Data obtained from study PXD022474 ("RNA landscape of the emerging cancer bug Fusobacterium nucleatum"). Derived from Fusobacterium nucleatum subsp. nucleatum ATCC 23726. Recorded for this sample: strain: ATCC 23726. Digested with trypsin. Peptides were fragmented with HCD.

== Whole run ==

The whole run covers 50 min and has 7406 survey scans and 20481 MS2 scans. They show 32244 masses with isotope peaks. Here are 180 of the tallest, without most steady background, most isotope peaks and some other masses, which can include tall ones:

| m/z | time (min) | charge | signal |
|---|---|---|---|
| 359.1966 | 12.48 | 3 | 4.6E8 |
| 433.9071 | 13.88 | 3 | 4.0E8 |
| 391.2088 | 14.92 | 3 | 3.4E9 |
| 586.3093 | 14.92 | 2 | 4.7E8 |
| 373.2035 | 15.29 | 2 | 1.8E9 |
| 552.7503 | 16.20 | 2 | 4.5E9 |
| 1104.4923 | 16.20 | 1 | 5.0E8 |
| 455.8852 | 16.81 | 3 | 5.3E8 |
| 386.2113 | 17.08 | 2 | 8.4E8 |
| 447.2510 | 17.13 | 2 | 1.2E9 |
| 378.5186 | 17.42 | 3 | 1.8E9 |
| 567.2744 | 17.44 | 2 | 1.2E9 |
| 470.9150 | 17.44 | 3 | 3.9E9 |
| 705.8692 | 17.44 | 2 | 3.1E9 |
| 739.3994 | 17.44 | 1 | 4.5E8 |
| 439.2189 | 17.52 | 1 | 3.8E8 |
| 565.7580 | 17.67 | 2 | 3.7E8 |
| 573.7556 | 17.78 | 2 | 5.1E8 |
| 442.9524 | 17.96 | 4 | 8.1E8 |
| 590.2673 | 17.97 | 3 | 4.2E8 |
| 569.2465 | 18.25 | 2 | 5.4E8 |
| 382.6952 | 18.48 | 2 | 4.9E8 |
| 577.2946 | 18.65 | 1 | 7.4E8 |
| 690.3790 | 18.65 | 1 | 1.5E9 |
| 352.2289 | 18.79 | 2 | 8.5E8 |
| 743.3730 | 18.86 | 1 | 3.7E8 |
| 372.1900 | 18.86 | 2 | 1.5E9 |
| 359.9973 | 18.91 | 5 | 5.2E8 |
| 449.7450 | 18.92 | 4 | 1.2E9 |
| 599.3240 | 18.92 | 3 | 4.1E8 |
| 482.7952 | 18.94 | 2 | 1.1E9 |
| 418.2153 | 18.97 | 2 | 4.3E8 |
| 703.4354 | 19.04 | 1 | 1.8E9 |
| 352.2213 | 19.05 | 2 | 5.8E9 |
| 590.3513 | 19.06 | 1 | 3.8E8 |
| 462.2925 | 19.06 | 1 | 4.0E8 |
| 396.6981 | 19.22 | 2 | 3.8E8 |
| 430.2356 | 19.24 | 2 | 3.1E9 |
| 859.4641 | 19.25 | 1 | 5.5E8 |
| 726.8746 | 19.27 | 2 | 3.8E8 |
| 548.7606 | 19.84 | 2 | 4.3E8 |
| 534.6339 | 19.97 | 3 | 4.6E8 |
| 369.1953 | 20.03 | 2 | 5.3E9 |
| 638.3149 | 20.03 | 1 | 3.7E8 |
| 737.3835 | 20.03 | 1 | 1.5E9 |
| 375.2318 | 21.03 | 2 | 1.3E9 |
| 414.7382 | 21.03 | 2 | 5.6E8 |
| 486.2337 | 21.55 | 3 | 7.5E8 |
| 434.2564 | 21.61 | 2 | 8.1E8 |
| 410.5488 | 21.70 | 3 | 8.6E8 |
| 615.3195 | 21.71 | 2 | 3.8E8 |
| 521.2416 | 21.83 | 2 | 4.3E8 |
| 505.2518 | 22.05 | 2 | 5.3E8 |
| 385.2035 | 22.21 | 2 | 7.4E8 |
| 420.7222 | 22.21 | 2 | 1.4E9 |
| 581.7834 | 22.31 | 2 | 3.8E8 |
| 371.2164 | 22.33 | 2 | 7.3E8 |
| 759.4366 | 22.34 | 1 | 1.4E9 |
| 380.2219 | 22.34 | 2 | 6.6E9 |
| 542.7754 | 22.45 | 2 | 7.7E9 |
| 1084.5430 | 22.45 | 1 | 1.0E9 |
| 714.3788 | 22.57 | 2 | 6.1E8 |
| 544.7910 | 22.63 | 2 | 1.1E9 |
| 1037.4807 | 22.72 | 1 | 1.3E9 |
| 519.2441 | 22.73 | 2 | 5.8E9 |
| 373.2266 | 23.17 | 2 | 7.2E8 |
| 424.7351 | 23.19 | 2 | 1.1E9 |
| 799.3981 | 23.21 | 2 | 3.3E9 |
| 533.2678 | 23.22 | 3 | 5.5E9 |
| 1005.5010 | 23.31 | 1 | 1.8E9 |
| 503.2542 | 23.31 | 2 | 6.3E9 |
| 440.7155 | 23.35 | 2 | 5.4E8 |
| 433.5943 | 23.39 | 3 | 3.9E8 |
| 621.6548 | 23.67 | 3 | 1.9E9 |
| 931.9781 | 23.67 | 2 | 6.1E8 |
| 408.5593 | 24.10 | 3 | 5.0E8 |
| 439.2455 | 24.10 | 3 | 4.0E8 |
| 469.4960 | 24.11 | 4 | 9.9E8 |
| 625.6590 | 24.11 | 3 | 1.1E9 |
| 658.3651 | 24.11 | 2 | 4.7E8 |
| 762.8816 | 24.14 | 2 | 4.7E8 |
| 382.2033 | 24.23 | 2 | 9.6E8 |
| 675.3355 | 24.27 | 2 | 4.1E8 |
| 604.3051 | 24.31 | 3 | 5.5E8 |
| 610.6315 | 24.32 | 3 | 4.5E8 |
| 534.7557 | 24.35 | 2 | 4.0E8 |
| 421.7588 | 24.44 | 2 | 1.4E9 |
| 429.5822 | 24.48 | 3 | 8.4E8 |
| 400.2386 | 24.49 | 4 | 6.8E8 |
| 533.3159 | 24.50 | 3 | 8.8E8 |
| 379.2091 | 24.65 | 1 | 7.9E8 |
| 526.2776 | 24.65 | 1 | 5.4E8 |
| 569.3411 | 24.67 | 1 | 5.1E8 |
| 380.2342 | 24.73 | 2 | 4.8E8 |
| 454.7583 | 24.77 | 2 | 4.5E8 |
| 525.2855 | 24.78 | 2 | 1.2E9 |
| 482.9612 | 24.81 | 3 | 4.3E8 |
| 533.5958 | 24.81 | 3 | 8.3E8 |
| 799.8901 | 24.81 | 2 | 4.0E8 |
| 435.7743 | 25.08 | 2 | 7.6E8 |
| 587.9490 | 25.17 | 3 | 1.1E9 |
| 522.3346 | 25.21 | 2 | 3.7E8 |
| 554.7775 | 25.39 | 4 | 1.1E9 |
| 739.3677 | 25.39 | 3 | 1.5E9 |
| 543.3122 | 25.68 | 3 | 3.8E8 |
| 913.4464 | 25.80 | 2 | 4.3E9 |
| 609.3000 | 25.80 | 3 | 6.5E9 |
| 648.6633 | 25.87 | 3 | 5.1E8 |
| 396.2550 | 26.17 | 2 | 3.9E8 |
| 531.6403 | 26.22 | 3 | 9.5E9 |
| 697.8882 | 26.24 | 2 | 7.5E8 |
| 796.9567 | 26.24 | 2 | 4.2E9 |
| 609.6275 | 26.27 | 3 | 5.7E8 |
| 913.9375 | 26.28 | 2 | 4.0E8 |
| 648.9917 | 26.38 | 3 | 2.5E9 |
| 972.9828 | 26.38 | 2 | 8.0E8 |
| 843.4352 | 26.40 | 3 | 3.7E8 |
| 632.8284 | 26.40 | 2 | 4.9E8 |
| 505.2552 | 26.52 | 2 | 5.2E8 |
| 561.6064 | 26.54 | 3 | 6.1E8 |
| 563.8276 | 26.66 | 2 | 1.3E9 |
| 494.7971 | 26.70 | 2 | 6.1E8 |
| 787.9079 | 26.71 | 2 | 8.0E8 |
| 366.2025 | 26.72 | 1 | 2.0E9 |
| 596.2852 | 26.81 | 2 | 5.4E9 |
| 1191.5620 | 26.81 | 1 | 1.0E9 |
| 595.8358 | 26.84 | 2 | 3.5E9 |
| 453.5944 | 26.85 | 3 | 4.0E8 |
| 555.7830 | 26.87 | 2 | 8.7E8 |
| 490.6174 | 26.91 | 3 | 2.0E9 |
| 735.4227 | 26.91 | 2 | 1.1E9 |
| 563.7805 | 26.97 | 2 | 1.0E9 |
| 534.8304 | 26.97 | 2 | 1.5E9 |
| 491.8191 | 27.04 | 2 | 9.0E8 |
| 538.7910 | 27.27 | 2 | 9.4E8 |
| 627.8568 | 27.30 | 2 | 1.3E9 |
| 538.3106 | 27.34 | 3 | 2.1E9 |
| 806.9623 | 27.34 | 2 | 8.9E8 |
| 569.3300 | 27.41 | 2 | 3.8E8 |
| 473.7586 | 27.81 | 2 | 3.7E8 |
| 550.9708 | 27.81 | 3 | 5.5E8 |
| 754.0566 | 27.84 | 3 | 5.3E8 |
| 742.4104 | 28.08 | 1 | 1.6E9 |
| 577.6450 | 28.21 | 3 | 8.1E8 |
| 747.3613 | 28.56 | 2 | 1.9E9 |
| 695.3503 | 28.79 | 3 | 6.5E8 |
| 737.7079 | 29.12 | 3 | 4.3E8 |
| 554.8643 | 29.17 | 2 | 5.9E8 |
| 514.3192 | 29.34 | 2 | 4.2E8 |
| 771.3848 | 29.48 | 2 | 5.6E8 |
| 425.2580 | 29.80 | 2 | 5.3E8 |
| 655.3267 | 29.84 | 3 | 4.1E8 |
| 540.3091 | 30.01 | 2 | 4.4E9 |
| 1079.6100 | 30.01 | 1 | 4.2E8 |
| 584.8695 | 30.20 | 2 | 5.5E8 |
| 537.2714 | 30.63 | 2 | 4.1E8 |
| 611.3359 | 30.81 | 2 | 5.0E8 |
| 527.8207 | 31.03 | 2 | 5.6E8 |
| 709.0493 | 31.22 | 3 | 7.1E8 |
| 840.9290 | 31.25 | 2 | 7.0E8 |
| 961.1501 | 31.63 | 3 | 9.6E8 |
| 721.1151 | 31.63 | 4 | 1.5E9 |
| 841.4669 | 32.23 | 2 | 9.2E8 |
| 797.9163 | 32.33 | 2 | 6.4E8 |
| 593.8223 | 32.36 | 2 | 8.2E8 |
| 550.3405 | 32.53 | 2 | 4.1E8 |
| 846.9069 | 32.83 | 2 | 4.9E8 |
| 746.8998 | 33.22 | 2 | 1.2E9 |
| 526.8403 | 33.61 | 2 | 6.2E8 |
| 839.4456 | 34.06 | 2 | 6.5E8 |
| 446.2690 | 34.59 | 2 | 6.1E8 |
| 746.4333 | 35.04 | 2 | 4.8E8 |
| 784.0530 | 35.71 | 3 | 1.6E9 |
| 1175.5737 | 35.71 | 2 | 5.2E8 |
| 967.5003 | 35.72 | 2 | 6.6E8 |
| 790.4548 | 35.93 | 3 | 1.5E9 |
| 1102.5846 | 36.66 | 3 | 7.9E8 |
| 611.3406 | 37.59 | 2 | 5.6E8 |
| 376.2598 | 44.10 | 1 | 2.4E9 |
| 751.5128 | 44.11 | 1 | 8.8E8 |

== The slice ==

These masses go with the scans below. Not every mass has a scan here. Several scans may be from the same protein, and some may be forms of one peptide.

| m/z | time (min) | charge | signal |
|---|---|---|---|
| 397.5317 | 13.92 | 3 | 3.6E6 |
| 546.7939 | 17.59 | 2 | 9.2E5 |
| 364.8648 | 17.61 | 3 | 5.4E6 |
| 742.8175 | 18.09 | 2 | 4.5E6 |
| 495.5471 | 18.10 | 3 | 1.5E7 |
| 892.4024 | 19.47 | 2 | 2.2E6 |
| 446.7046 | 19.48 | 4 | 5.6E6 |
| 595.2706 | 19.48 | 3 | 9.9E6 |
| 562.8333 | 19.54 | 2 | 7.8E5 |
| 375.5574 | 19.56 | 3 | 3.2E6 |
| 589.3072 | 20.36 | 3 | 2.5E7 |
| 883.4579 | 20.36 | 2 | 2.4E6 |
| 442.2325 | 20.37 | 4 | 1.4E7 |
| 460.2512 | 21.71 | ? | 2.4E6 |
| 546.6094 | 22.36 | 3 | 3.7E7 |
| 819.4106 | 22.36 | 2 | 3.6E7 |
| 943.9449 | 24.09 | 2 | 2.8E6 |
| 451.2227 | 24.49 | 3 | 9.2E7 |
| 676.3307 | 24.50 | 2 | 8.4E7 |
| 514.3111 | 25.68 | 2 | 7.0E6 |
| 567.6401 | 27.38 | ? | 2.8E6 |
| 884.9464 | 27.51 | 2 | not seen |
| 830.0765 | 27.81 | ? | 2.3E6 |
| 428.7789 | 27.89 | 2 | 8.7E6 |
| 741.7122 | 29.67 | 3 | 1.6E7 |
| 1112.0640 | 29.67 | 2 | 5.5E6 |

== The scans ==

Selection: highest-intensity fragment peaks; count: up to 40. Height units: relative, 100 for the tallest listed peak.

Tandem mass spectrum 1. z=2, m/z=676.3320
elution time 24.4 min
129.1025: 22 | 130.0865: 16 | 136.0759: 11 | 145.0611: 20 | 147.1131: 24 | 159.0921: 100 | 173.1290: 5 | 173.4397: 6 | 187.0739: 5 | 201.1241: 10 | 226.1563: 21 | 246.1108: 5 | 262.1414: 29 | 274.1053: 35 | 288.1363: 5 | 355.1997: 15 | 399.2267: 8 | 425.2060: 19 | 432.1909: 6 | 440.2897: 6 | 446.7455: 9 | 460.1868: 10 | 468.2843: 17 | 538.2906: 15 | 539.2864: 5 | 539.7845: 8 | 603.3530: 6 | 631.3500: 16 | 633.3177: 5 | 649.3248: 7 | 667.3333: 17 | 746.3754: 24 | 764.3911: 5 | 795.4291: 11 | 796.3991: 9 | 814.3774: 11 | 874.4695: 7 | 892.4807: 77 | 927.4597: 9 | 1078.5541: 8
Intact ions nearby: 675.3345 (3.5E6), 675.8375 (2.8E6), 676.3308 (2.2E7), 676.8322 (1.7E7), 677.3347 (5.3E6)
Peaks accounted for: 159.0921 (Imm-W); 892.4807 (y7); 274.1053 (b3); 262.1414 (y2); 147.1131 (y1); 746.3754 (int. PKEIYD); 129.1025 (y1-H2O); 226.1563 (int. PK); 145.0611 (b2); 425.2060 (y3); 667.3333 (y5); 468.2843 (int. PKEI); 631.3500 (int. PKEIY); 130.0865 (y1-NH3); 355.1997 (int. PKE); 538.2906 (y4); 795.4291 (y6); 136.0759 (Imm-Y); 814.3774 (b7); 460.1868 (b4); 446.7455 (y7 2+); 927.4597 (b8); 1078.5541 (y8); 539.7845 (y8 2+); 649.3248 (y5-H2O); 874.4695 (y7-H2O); 432.1909 (a4); 187.0739 (int. GE); 246.1108 (a3)
Likeliest peptide: SGEWPKEIYDK (prob. 0.99)

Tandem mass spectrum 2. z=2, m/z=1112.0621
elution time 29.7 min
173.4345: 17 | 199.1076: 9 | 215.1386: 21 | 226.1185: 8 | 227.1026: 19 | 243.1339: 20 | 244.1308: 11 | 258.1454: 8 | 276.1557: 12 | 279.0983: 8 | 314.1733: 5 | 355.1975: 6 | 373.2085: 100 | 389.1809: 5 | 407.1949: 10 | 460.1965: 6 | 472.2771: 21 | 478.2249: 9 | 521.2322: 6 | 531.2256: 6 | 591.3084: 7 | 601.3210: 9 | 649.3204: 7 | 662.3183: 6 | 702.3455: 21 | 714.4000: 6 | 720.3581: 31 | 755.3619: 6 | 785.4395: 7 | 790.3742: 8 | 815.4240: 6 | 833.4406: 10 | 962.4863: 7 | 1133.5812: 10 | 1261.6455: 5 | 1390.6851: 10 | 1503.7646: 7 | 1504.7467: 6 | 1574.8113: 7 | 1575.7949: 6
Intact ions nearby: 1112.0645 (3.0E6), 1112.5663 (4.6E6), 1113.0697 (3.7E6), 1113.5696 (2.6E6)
Peaks accounted for: 373.2085 (y3); 720.3581 (b6); 472.2771 (y4); 215.1386 (a2); 702.3455 (b6-H2O); 243.1339 (b2); 227.1026 (int. PE); 276.1557 (y2); 244.1308 (int. DK); 1390.6851 (y12); 407.1949 (int. YDK); 833.4406 (b7); 1133.5812 (y10); 199.1076 (int. PE-CO); 601.3210 (y5); 279.0983 (int. YD); 258.1454 (y2-H2O); 1503.7646 (y13); 649.3204 (b5); 785.4395 (y7); 1574.8113 (y14); 962.4863 (b8); 714.4000 (y6); 355.1975 (y3-H2O); 755.3619 (b13 2+); 815.4240 (b7-H2O); 1261.6455 (y11); 314.1733 (int. AIE)
Likeliest peptide: EIYDKAIEQGYQALEVPEK (prob. 0.99)

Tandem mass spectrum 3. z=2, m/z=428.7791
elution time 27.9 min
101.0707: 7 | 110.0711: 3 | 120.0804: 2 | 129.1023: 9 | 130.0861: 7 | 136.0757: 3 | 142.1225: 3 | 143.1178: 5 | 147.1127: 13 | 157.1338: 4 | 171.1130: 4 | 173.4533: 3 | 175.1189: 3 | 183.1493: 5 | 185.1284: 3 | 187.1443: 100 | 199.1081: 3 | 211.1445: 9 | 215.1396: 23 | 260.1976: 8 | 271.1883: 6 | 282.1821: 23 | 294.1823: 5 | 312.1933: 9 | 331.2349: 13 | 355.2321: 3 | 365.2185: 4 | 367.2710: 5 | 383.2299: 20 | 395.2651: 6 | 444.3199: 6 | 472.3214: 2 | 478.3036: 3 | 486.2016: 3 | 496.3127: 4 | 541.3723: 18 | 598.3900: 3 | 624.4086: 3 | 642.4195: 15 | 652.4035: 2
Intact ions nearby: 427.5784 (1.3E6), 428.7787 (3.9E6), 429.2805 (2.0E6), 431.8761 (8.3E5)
Peaks accounted for: 187.1443 (a2); 215.1396 (b2); 282.1821 (int. PLA); 383.2299 (int. TPLA); 541.3723 (y5); 642.4195 (y6); 147.1127 (y1); 331.2349 (y3); 211.1445 (int. PL); 312.1933 (int. LTP); 129.1023 (y1-H2O); 260.1976 (y2); 130.0861 (y1-NH3); 444.3199 (y4); 395.2651 (int. PLAI); 271.1883 (y5 2+); 183.1493 (int. PL-CO); 294.1823 (int. LTP-H2O); 157.1338 (int. LA-CO); 171.1130 (int. TP-CO); 199.1081 (int. TP); 185.1284 (int. LA); 624.4086 (y6-H2O)
Likeliest peptide: TLTPLAIK (prob. 0.99)

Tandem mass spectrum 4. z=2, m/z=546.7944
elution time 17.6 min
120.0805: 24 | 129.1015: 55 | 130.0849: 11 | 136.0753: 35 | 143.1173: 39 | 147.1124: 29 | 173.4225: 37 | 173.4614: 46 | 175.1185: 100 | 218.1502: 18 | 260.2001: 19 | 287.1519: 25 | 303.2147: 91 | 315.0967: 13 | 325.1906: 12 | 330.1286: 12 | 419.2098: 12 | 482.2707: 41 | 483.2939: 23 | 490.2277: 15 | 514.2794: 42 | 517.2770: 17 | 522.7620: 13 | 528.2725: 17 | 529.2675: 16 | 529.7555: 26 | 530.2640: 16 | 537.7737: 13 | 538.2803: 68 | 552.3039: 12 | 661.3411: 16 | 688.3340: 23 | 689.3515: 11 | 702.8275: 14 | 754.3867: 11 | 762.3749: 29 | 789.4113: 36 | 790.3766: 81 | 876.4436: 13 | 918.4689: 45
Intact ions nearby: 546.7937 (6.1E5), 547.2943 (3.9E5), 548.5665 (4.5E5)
Peaks accounted for: 175.1185 (y1); 303.2147 (y2); 790.3766 (b6); 538.2803 (prec-NH3 2+); 918.4689 (b7); 789.4113 (y6); 762.3749 (a6); 287.1519 (b2-NH3); 120.0805 (Imm-F); 661.3411 (b5); 419.2098 (b3)
Likeliest peptide: FRDELEKR (prob. 0.95)

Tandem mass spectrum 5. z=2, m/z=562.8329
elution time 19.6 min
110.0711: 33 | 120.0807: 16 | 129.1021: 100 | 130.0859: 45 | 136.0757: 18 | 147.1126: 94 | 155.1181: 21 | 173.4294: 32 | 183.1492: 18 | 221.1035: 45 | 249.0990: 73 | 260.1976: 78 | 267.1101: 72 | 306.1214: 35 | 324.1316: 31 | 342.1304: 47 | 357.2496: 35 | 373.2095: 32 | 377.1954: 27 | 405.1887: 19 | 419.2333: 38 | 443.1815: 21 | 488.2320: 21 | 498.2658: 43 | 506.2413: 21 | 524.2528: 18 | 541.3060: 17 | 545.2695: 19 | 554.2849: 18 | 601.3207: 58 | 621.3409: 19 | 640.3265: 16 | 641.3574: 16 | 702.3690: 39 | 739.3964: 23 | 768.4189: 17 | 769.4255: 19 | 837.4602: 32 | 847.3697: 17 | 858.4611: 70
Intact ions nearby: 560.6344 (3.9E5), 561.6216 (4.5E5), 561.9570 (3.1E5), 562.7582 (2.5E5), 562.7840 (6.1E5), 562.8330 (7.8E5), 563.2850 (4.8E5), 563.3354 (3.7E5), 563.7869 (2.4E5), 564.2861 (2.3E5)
Peaks accounted for: 129.1021 (y1-H2O); 147.1126 (y1); 260.1976 (y2); 130.0859 (y1-NH3); 357.2496 (y3); 110.0711 (Imm-H); 769.4255 (y6); 621.3409 (b5); 768.4189 (b6); 120.0807 (Imm-F)
Likeliest peptide: KNIQHFPIK (prob. 0.98)

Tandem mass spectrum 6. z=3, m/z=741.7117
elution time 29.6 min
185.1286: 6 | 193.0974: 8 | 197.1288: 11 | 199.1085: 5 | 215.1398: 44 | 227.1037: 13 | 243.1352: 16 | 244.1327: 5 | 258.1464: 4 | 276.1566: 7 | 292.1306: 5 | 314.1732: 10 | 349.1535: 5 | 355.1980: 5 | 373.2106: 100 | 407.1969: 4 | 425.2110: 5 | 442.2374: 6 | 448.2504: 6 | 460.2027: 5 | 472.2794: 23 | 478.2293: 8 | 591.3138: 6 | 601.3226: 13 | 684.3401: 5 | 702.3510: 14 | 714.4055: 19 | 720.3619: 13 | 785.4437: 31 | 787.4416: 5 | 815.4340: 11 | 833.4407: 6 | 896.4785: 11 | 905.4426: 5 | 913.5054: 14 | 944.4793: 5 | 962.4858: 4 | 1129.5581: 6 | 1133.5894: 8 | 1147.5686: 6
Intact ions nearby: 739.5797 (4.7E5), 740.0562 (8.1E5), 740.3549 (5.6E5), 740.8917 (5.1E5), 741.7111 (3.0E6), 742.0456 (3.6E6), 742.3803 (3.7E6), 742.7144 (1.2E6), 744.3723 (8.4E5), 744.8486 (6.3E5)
The same neutral mass as scan 2, in a different charge state and at about the same time. Recurring here: that scan's b8, y2, y3, y4, y5, y6, y7 and y10.
Peaks accounted for: 373.2106 (y3); 215.1398 (a2); 785.4437 (y7); 472.2794 (y4); 714.4055 (y6); 243.1352 (b2); 913.5054 (y8); 702.3510 (b6-H2O); 601.3226 (y5); 227.1037 (int. PE); 720.3619 (b6); 815.4340 (b7-H2O); 896.4785 (y8-NH3); 197.1288 (int. VP); 314.1732 (int. AIE); 478.2293 (int. YDKA); 1133.5894 (y10); 276.1566 (y2); 448.2504 (y8-H2O 2+); 1129.5581 (b10-H2O); 833.4407 (b7); 1147.5686 (b10); 185.1286 (int. AI); 944.4793 (b8-H2O); 355.1980 (y3-H2O); 244.1327 (int. DK); 349.1535 (int. QGY); 199.1085 (int. PE-CO); 292.1306 (int. YQ); 407.1969 (int. YDK); 962.4858 (b8); 258.1464 (y2-H2O)
Likeliest peptide: EIYDKAIEQGYQALEVPEK (prob. 0.99)

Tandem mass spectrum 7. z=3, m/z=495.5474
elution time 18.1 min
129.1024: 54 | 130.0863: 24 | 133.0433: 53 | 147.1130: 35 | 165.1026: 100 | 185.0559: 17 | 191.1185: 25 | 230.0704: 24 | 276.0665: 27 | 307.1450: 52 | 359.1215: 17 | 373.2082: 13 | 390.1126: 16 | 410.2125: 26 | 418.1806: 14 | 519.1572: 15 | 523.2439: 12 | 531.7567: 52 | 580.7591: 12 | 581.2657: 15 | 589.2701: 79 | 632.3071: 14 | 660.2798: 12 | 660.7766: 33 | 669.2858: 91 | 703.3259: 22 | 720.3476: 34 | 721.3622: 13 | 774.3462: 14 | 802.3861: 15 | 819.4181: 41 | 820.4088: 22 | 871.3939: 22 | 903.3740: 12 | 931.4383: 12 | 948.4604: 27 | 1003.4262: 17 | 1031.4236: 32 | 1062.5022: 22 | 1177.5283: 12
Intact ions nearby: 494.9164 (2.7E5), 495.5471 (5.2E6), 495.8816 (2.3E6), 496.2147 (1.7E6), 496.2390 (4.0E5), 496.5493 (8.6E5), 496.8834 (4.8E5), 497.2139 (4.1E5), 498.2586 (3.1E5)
Peaks accounted for: 669.2858 (y10 2+); 589.2701 (y9 2+); 129.1024 (y1-H2O); 133.0433 (Imm-C(cam)); 307.1450 (y2); 531.7567 (y8 2+); 819.4181 (y6); 147.1130 (y1); 720.3476 (y5); 660.7766 (y10-NH3 2+); 276.0665 (int. C(cam)D); 948.4604 (y7); 410.2125 (y6 2+); 130.0863 (y1-NH3); 703.3259 (y5-NH3); 1062.5022 (y8); 359.1215 (int. DNE); 390.1126 (int. C(cam)DN); 802.3861 (y6-NH3); 581.2657 (y9-NH3 2+ M+1); 418.1806 (y3-NH3); 1177.5283 (y9); 931.4383 (y7-NH3); 580.7591 (y9-NH3 2+); 660.2798 (y10-H2O 2+); 523.2439 (y8-NH3 2+); 903.3740 (b7-H2O)
Likeliest peptide: FC(cam)DNEVREQC(cam)K (prob. 0.99)

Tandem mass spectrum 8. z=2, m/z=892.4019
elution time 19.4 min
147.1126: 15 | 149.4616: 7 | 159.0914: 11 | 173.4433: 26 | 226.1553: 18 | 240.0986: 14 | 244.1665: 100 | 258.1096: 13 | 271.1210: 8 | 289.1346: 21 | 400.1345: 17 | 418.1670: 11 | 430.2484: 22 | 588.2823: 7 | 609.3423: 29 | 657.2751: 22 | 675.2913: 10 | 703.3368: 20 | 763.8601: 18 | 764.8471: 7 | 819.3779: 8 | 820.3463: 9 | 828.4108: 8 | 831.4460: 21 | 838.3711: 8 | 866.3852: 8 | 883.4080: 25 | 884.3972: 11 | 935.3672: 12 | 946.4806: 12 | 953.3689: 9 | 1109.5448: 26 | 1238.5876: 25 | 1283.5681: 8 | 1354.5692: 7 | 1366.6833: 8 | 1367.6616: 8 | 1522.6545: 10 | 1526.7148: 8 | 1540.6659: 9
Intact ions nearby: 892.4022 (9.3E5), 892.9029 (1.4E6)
Peaks accounted for: 244.1665 (y2); 1109.5448 (y9); 883.4080 (prec-H2O 2+); 1238.5876 (y10); 430.2484 (y3); 657.2751 (b5-H2O); 289.1346 (int. C(cam)K); 831.4460 (y7); 703.3368 (y6); 763.8601 (y12 2+); 400.1345 (b3-H2O); 147.1126 (y1); 240.0986 (b2-H2O); 258.1096 (b2); 946.4806 (y8); 935.3672 (b7-H2O); 159.0914 (Imm-W); 675.2913 (b5); 1522.6545 (b12-H2O); 1540.6659 (b12); 820.3463 (b6-H2O); 953.3689 (b7); 1366.6833 (y11); 819.3779 (y13-NH3 2+); 1526.7148 (y12); 1354.5692 (b11)
Likeliest peptide: EQC(cam)KEYDKSGEWPK (prob. 0.99)

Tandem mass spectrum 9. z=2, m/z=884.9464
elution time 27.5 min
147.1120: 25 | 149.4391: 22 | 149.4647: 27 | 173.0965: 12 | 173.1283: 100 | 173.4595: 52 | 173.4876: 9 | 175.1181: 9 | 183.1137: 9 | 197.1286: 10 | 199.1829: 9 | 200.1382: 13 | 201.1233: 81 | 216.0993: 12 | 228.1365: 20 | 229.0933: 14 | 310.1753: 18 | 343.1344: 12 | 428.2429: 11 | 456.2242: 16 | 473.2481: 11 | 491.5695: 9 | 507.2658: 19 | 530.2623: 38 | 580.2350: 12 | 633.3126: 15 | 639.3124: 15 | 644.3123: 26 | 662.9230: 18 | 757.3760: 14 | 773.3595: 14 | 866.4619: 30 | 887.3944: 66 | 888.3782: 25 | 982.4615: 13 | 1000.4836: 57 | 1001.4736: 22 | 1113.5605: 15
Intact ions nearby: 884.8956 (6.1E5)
Peaks accounted for: 173.1283 (a2); 201.1233 (b2); 887.3944 (y7); 1000.4836 (y8); 530.2623 (y4); 644.3123 (y5); 147.1120 (y1); 228.1365 (int. IN); 310.1753 (y2); 456.2242 (int. INNN); 639.3124 (b6-NH3); 1113.5605 (y9); 773.3595 (y6); 229.0933 (int. NN); 200.1382 (int. IN-CO); 982.4615 (y8-H2O); 343.1344 (int. NNN); 473.2481 (y3); 428.2429 (b4); 183.1137 (b2-H2O)
Likeliest peptide: TVINNNLINENGYYK (prob. 0.99)

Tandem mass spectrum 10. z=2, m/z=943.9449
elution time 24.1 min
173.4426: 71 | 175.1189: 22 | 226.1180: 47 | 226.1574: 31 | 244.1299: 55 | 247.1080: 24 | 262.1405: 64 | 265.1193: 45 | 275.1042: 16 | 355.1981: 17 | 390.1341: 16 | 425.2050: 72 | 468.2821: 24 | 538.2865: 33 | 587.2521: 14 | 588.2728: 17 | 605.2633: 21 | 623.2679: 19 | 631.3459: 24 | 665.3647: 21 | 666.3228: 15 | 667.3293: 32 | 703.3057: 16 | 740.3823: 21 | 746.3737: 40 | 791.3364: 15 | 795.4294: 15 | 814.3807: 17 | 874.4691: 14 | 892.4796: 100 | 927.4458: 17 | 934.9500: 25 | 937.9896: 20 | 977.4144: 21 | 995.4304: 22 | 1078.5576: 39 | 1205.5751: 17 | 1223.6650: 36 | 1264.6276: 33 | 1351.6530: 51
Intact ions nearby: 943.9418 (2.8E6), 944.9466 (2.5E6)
Against scan 1, the neutral mass is about 535.23 Da heavier. The peaks in common include that scan's y2, y3, y4, y5, y6, y7 and y8.
Peaks accounted for: 892.4796 (y7); 425.2050 (y3); 262.1405 (y2); 244.1299 (y2-H2O); 1351.6530 (y11); 265.1193 (a2); 746.3737 (int. PKEIYD); 1078.5576 (y8); 538.2865 (y4); 1264.6276 (y10); 667.3293 (y5); 226.1574 (int. PK); 934.9500 (prec-H2O 2+); 631.3459 (int. PKEIY); 468.2821 (int. PKEI); 605.2633 (b5-H2O); 977.4144 (b8-H2O); 740.3823 (y12 2+); 623.2679 (b5); 355.1981 (int. PKE); 275.1042 (b2-H2O); 390.1341 (b3-H2O); 795.4294 (y6); 874.4691 (y7-H2O)
Likeliest peptide: EYDKSGEWPKEIYDK (prob. 0.99)

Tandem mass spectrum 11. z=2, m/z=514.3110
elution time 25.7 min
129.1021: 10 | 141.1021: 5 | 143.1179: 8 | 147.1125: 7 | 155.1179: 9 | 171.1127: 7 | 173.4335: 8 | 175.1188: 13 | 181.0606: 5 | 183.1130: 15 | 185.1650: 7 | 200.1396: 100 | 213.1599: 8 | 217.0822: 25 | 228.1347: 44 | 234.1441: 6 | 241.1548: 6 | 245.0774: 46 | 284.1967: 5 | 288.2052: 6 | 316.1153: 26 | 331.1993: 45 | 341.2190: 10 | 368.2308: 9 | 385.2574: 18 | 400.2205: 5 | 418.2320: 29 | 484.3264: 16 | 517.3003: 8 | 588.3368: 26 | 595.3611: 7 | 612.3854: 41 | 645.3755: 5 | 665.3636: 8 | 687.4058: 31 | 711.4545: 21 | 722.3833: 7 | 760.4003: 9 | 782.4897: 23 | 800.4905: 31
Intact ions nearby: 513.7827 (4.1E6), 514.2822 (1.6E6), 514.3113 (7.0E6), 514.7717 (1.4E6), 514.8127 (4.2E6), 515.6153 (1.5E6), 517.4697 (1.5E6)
Peaks accounted for: 200.1396 (a2); 331.1993 (y3); 228.1347 (b2); 800.4905 (y8); 687.4058 (y7); 418.2320 (y4); 588.3368 (y6); 129.1021 (y1-H2O); 341.2190 (b3); 517.3003 (y5); 213.1599 (int. IV); 143.1179 (int. VA-CO); 147.1125 (y1); 171.1127 (int. VA); 185.1650 (int. IV-CO); 234.1441 (y2); 400.2205 (y4-H2O); 284.1967 (int. IVA)
Likeliest peptide: NIIVAVSPSK (prob. 0.99)

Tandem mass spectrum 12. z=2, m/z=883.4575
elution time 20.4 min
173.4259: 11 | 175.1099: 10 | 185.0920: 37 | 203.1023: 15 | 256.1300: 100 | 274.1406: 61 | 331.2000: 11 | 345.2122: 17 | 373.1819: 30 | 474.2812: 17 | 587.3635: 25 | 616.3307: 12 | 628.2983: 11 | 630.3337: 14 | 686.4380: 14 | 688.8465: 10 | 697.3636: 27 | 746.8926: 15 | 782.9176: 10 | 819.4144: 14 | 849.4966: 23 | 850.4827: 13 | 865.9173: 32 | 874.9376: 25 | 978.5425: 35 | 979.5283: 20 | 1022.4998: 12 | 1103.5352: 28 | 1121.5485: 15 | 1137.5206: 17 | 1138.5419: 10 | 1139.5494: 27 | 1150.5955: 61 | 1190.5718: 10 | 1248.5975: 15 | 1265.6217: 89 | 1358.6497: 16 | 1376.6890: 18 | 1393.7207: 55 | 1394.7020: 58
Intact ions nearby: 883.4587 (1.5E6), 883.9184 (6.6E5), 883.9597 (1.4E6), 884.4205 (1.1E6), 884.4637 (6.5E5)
Peaks accounted for: 256.1300 (b3-H2O); 1265.6217 (y11); 1150.5955 (y10); 274.1406 (b3); 1393.7207 (y12); 185.0920 (b2-H2O); 978.5425 (y8); 697.3636 (y12 2+); 587.3635 (y5); 874.9376 (prec-NH3 2+); 849.4966 (y7); 1376.6890 (y12-NH3); 474.2812 (y4); 746.8926 (y13 2+); 1248.5975 (y11-NH3); 203.1023 (b2); 686.4380 (y6); 616.3307 (b6); 688.8465 (y12-NH3 2+); 175.1099 (a2)
Likeliest peptide: TTAVKDGDEYVLNGRK (prob. 0.99)

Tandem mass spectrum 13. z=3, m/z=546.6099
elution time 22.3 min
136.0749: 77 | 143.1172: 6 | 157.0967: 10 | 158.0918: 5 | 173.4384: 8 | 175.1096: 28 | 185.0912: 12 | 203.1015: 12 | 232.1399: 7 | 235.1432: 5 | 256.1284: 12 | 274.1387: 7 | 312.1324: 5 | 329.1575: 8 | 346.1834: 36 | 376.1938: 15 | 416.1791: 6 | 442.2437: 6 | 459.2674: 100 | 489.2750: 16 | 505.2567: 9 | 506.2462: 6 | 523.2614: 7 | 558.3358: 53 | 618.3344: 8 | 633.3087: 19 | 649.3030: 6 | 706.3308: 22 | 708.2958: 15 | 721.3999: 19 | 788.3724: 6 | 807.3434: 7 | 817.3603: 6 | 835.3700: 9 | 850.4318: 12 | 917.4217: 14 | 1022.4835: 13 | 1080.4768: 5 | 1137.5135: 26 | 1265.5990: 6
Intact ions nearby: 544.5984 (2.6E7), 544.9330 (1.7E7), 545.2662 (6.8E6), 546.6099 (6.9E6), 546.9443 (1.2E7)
Relative to scan 12, the neutral mass is about 128.09 Da lighter. Recurring here: scan 12's b2 and b3. Shifted by that mass: that scan's y4 to 346.1834 (y3 here), y5 to 459.2674 (y4 here), y6 to 558.3358 (y5 here), y7 to 721.3999 (y6 here), y8 to 850.4318 (y7 here).
Peaks accounted for: 459.2674 (y4); 136.0749 (Imm-Y); 558.3358 (y5); 346.1834 (y3); 175.1096 (a2); 1137.5135 (y10); 633.3087 (y11 2+); 721.3999 (y6); 917.4217 (b9); 1022.4835 (y9); 850.4318 (y7); 185.0912 (b2-H2O); 203.1015 (b2); 256.1284 (b3-H2O); 329.1575 (y3-NH3); 232.1399 (y2); 274.1387 (b3); 1265.5990 (y11); 416.1791 (int. KDGD); 788.3724 (b8); 442.2437 (y4-NH3); 1080.4768 (b10); 158.0918 (y1-NH3)
Likeliest peptide: TTAVKDGDEYVLNGR (prob. 0.99)
Another precursor seems to contribute: LNHASIYEGC(cam)INSR (3+, m/z 545.26): 376.1938 (y3); 489.2750 (y4); 523.2614 (b5); 649.3030 (y5); 706.3308 (y6); 835.3700 (y7)

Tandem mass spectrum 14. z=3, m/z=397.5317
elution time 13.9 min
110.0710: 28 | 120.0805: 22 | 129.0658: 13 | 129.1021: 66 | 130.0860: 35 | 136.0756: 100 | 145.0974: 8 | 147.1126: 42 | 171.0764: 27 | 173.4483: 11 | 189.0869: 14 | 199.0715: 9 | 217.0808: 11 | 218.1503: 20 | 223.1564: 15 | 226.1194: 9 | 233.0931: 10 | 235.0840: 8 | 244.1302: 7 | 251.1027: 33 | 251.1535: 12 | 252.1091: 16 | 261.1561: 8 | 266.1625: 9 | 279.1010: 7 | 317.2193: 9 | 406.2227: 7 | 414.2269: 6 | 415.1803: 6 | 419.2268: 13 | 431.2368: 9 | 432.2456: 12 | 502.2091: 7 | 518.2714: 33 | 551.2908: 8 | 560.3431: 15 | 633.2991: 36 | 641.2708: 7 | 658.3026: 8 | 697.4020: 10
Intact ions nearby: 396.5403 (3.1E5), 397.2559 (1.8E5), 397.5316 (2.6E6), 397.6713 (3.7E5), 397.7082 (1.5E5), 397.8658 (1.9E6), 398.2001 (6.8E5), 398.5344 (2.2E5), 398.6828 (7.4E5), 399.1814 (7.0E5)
Peaks accounted for: 136.0756 (Imm-Y); 129.1021 (y1-H2O); 147.1126 (y1); 130.0860 (y1-NH3); 110.0710 (Imm-H); 218.1503 (y2); 252.1091 (int. NH); 560.3431 (y5); 189.0869 (a2); 432.2456 (y4); 217.0808 (b2); 697.4020 (y6); 266.1625 (int. HK); 199.0715 (b2-H2O); 317.2193 (y3); 244.1302 (int. KD); 406.2227 (y7 2+)
Likeliest peptide: TDYNHKDVAK (prob. 0.99)

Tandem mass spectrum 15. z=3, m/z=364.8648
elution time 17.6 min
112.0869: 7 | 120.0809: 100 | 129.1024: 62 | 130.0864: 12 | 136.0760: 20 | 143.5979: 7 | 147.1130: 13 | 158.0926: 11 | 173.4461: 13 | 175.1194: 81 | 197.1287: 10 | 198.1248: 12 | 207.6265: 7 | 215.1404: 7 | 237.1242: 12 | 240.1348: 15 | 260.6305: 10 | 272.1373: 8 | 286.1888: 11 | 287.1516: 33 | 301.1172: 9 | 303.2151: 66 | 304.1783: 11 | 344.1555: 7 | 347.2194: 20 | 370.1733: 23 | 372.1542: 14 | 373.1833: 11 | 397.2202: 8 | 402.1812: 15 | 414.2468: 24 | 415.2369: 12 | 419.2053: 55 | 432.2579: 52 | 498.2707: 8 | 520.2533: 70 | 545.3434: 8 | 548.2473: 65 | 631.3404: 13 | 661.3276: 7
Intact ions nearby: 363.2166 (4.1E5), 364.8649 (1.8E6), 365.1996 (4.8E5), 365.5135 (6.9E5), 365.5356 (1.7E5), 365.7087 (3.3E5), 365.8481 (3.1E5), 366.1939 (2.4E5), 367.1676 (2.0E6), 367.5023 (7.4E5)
The same neutral mass as scan 4, in a different charge state and at about the same time. The peaks in common include that scan's b3, b5, y1 and y2.
Peaks accounted for: 120.0809 (Imm-F); 175.1194 (y1); 520.2533 (a4); 303.2151 (y2); 548.2473 (b4); 419.2053 (b3); 432.2579 (y3); 287.1516 (b2-NH3); 414.2468 (y3-H2O); 402.1812 (b3-NH3); 158.0926 (y1-NH3); 286.1888 (y2-NH3); 304.1783 (b2); 545.3434 (y4); 272.1373 (int. RD); 207.6265 (y3-H2O 2+); 661.3276 (b5); 112.0869 (Imm-R-NH3); 143.5979 (y2-NH3 2+)
Likeliest peptide: FRDELEKR (prob. 0.99)

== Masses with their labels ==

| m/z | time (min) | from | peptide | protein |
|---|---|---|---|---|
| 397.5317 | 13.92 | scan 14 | TDYNHKDVAK | Oligoendopeptidase, M3 family (D5RCF2) |
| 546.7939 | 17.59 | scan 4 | FRDELEKR | Oligoendopeptidase, M3 family (D5RCF2) |
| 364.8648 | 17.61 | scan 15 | FRDELEKR | Oligoendopeptidase, M3 family (D5RCF2) |
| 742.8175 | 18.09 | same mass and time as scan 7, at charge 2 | FC(cam)DNEVREQC(cam)K | acdA |
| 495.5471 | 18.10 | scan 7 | FC(cam)DNEVREQC(cam)K | acdA |
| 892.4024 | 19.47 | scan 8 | EQC(cam)KEYDKSGEWPK | acdA |
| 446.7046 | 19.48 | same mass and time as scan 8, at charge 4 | EQC(cam)KEYDKSGEWPK | acdA |
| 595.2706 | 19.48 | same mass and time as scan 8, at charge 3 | EQC(cam)KEYDKSGEWPK | acdA |
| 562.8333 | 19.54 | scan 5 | KNIQHFPIK | malY |
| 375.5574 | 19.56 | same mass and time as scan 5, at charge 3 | KNIQHFPIK | malY |
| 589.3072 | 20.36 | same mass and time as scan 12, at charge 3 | TTAVKDGDEYVLNGRK | acdA |
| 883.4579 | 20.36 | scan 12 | TTAVKDGDEYVLNGRK | acdA |
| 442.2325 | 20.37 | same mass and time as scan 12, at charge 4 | TTAVKDGDEYVLNGRK | acdA |
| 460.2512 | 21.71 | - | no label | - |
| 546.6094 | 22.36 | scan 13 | TTAVKDGDEYVLNGR | acdA |
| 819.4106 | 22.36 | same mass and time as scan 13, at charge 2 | TTAVKDGDEYVLNGR | acdA |
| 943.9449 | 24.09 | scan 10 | EYDKSGEWPKEIYDK | acdA |
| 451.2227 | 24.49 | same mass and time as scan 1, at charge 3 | SGEWPKEIYDK | acdA |
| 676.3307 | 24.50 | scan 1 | SGEWPKEIYDK | acdA |
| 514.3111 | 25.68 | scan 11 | NIIVAVSPSK | malY |
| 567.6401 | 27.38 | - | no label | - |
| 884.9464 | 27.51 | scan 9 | TVINNNLINENGYYK | malY |
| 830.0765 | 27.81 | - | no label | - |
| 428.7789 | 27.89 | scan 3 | TLTPLAIK | Oligoendopeptidase, M3 family (D5RCF2) |
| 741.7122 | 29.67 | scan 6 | EIYDKAIEQGYQALEVPEK | acdA |
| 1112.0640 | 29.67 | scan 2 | EIYDKAIEQGYQALEVPEK | acdA |

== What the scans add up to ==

- Scans 1, 2, 6, 7, 8, 10, 12 and 13: 7 peptides of Acyl-CoA dehydrogenase, C-terminal domain protein (acdA, D5REL3). These scans cover residues 19-58 and 137-152 of its 378 residues.
- Scans 3, 4, 14 and 15: 3 peptides of Oligoendopeptidase, M3 family (HMPREF0397_0887, D5RCF2). These scans cover residues 100-107, 225-234 and 242-249 of its 559 residues.
- Scans 5, 9 and 11: 3 peptides of cysteine-S-conjugate beta-lyase (malY, D5RBJ3). These scans cover residues 137-151, 213-221 and 228-237 of its 398 residues.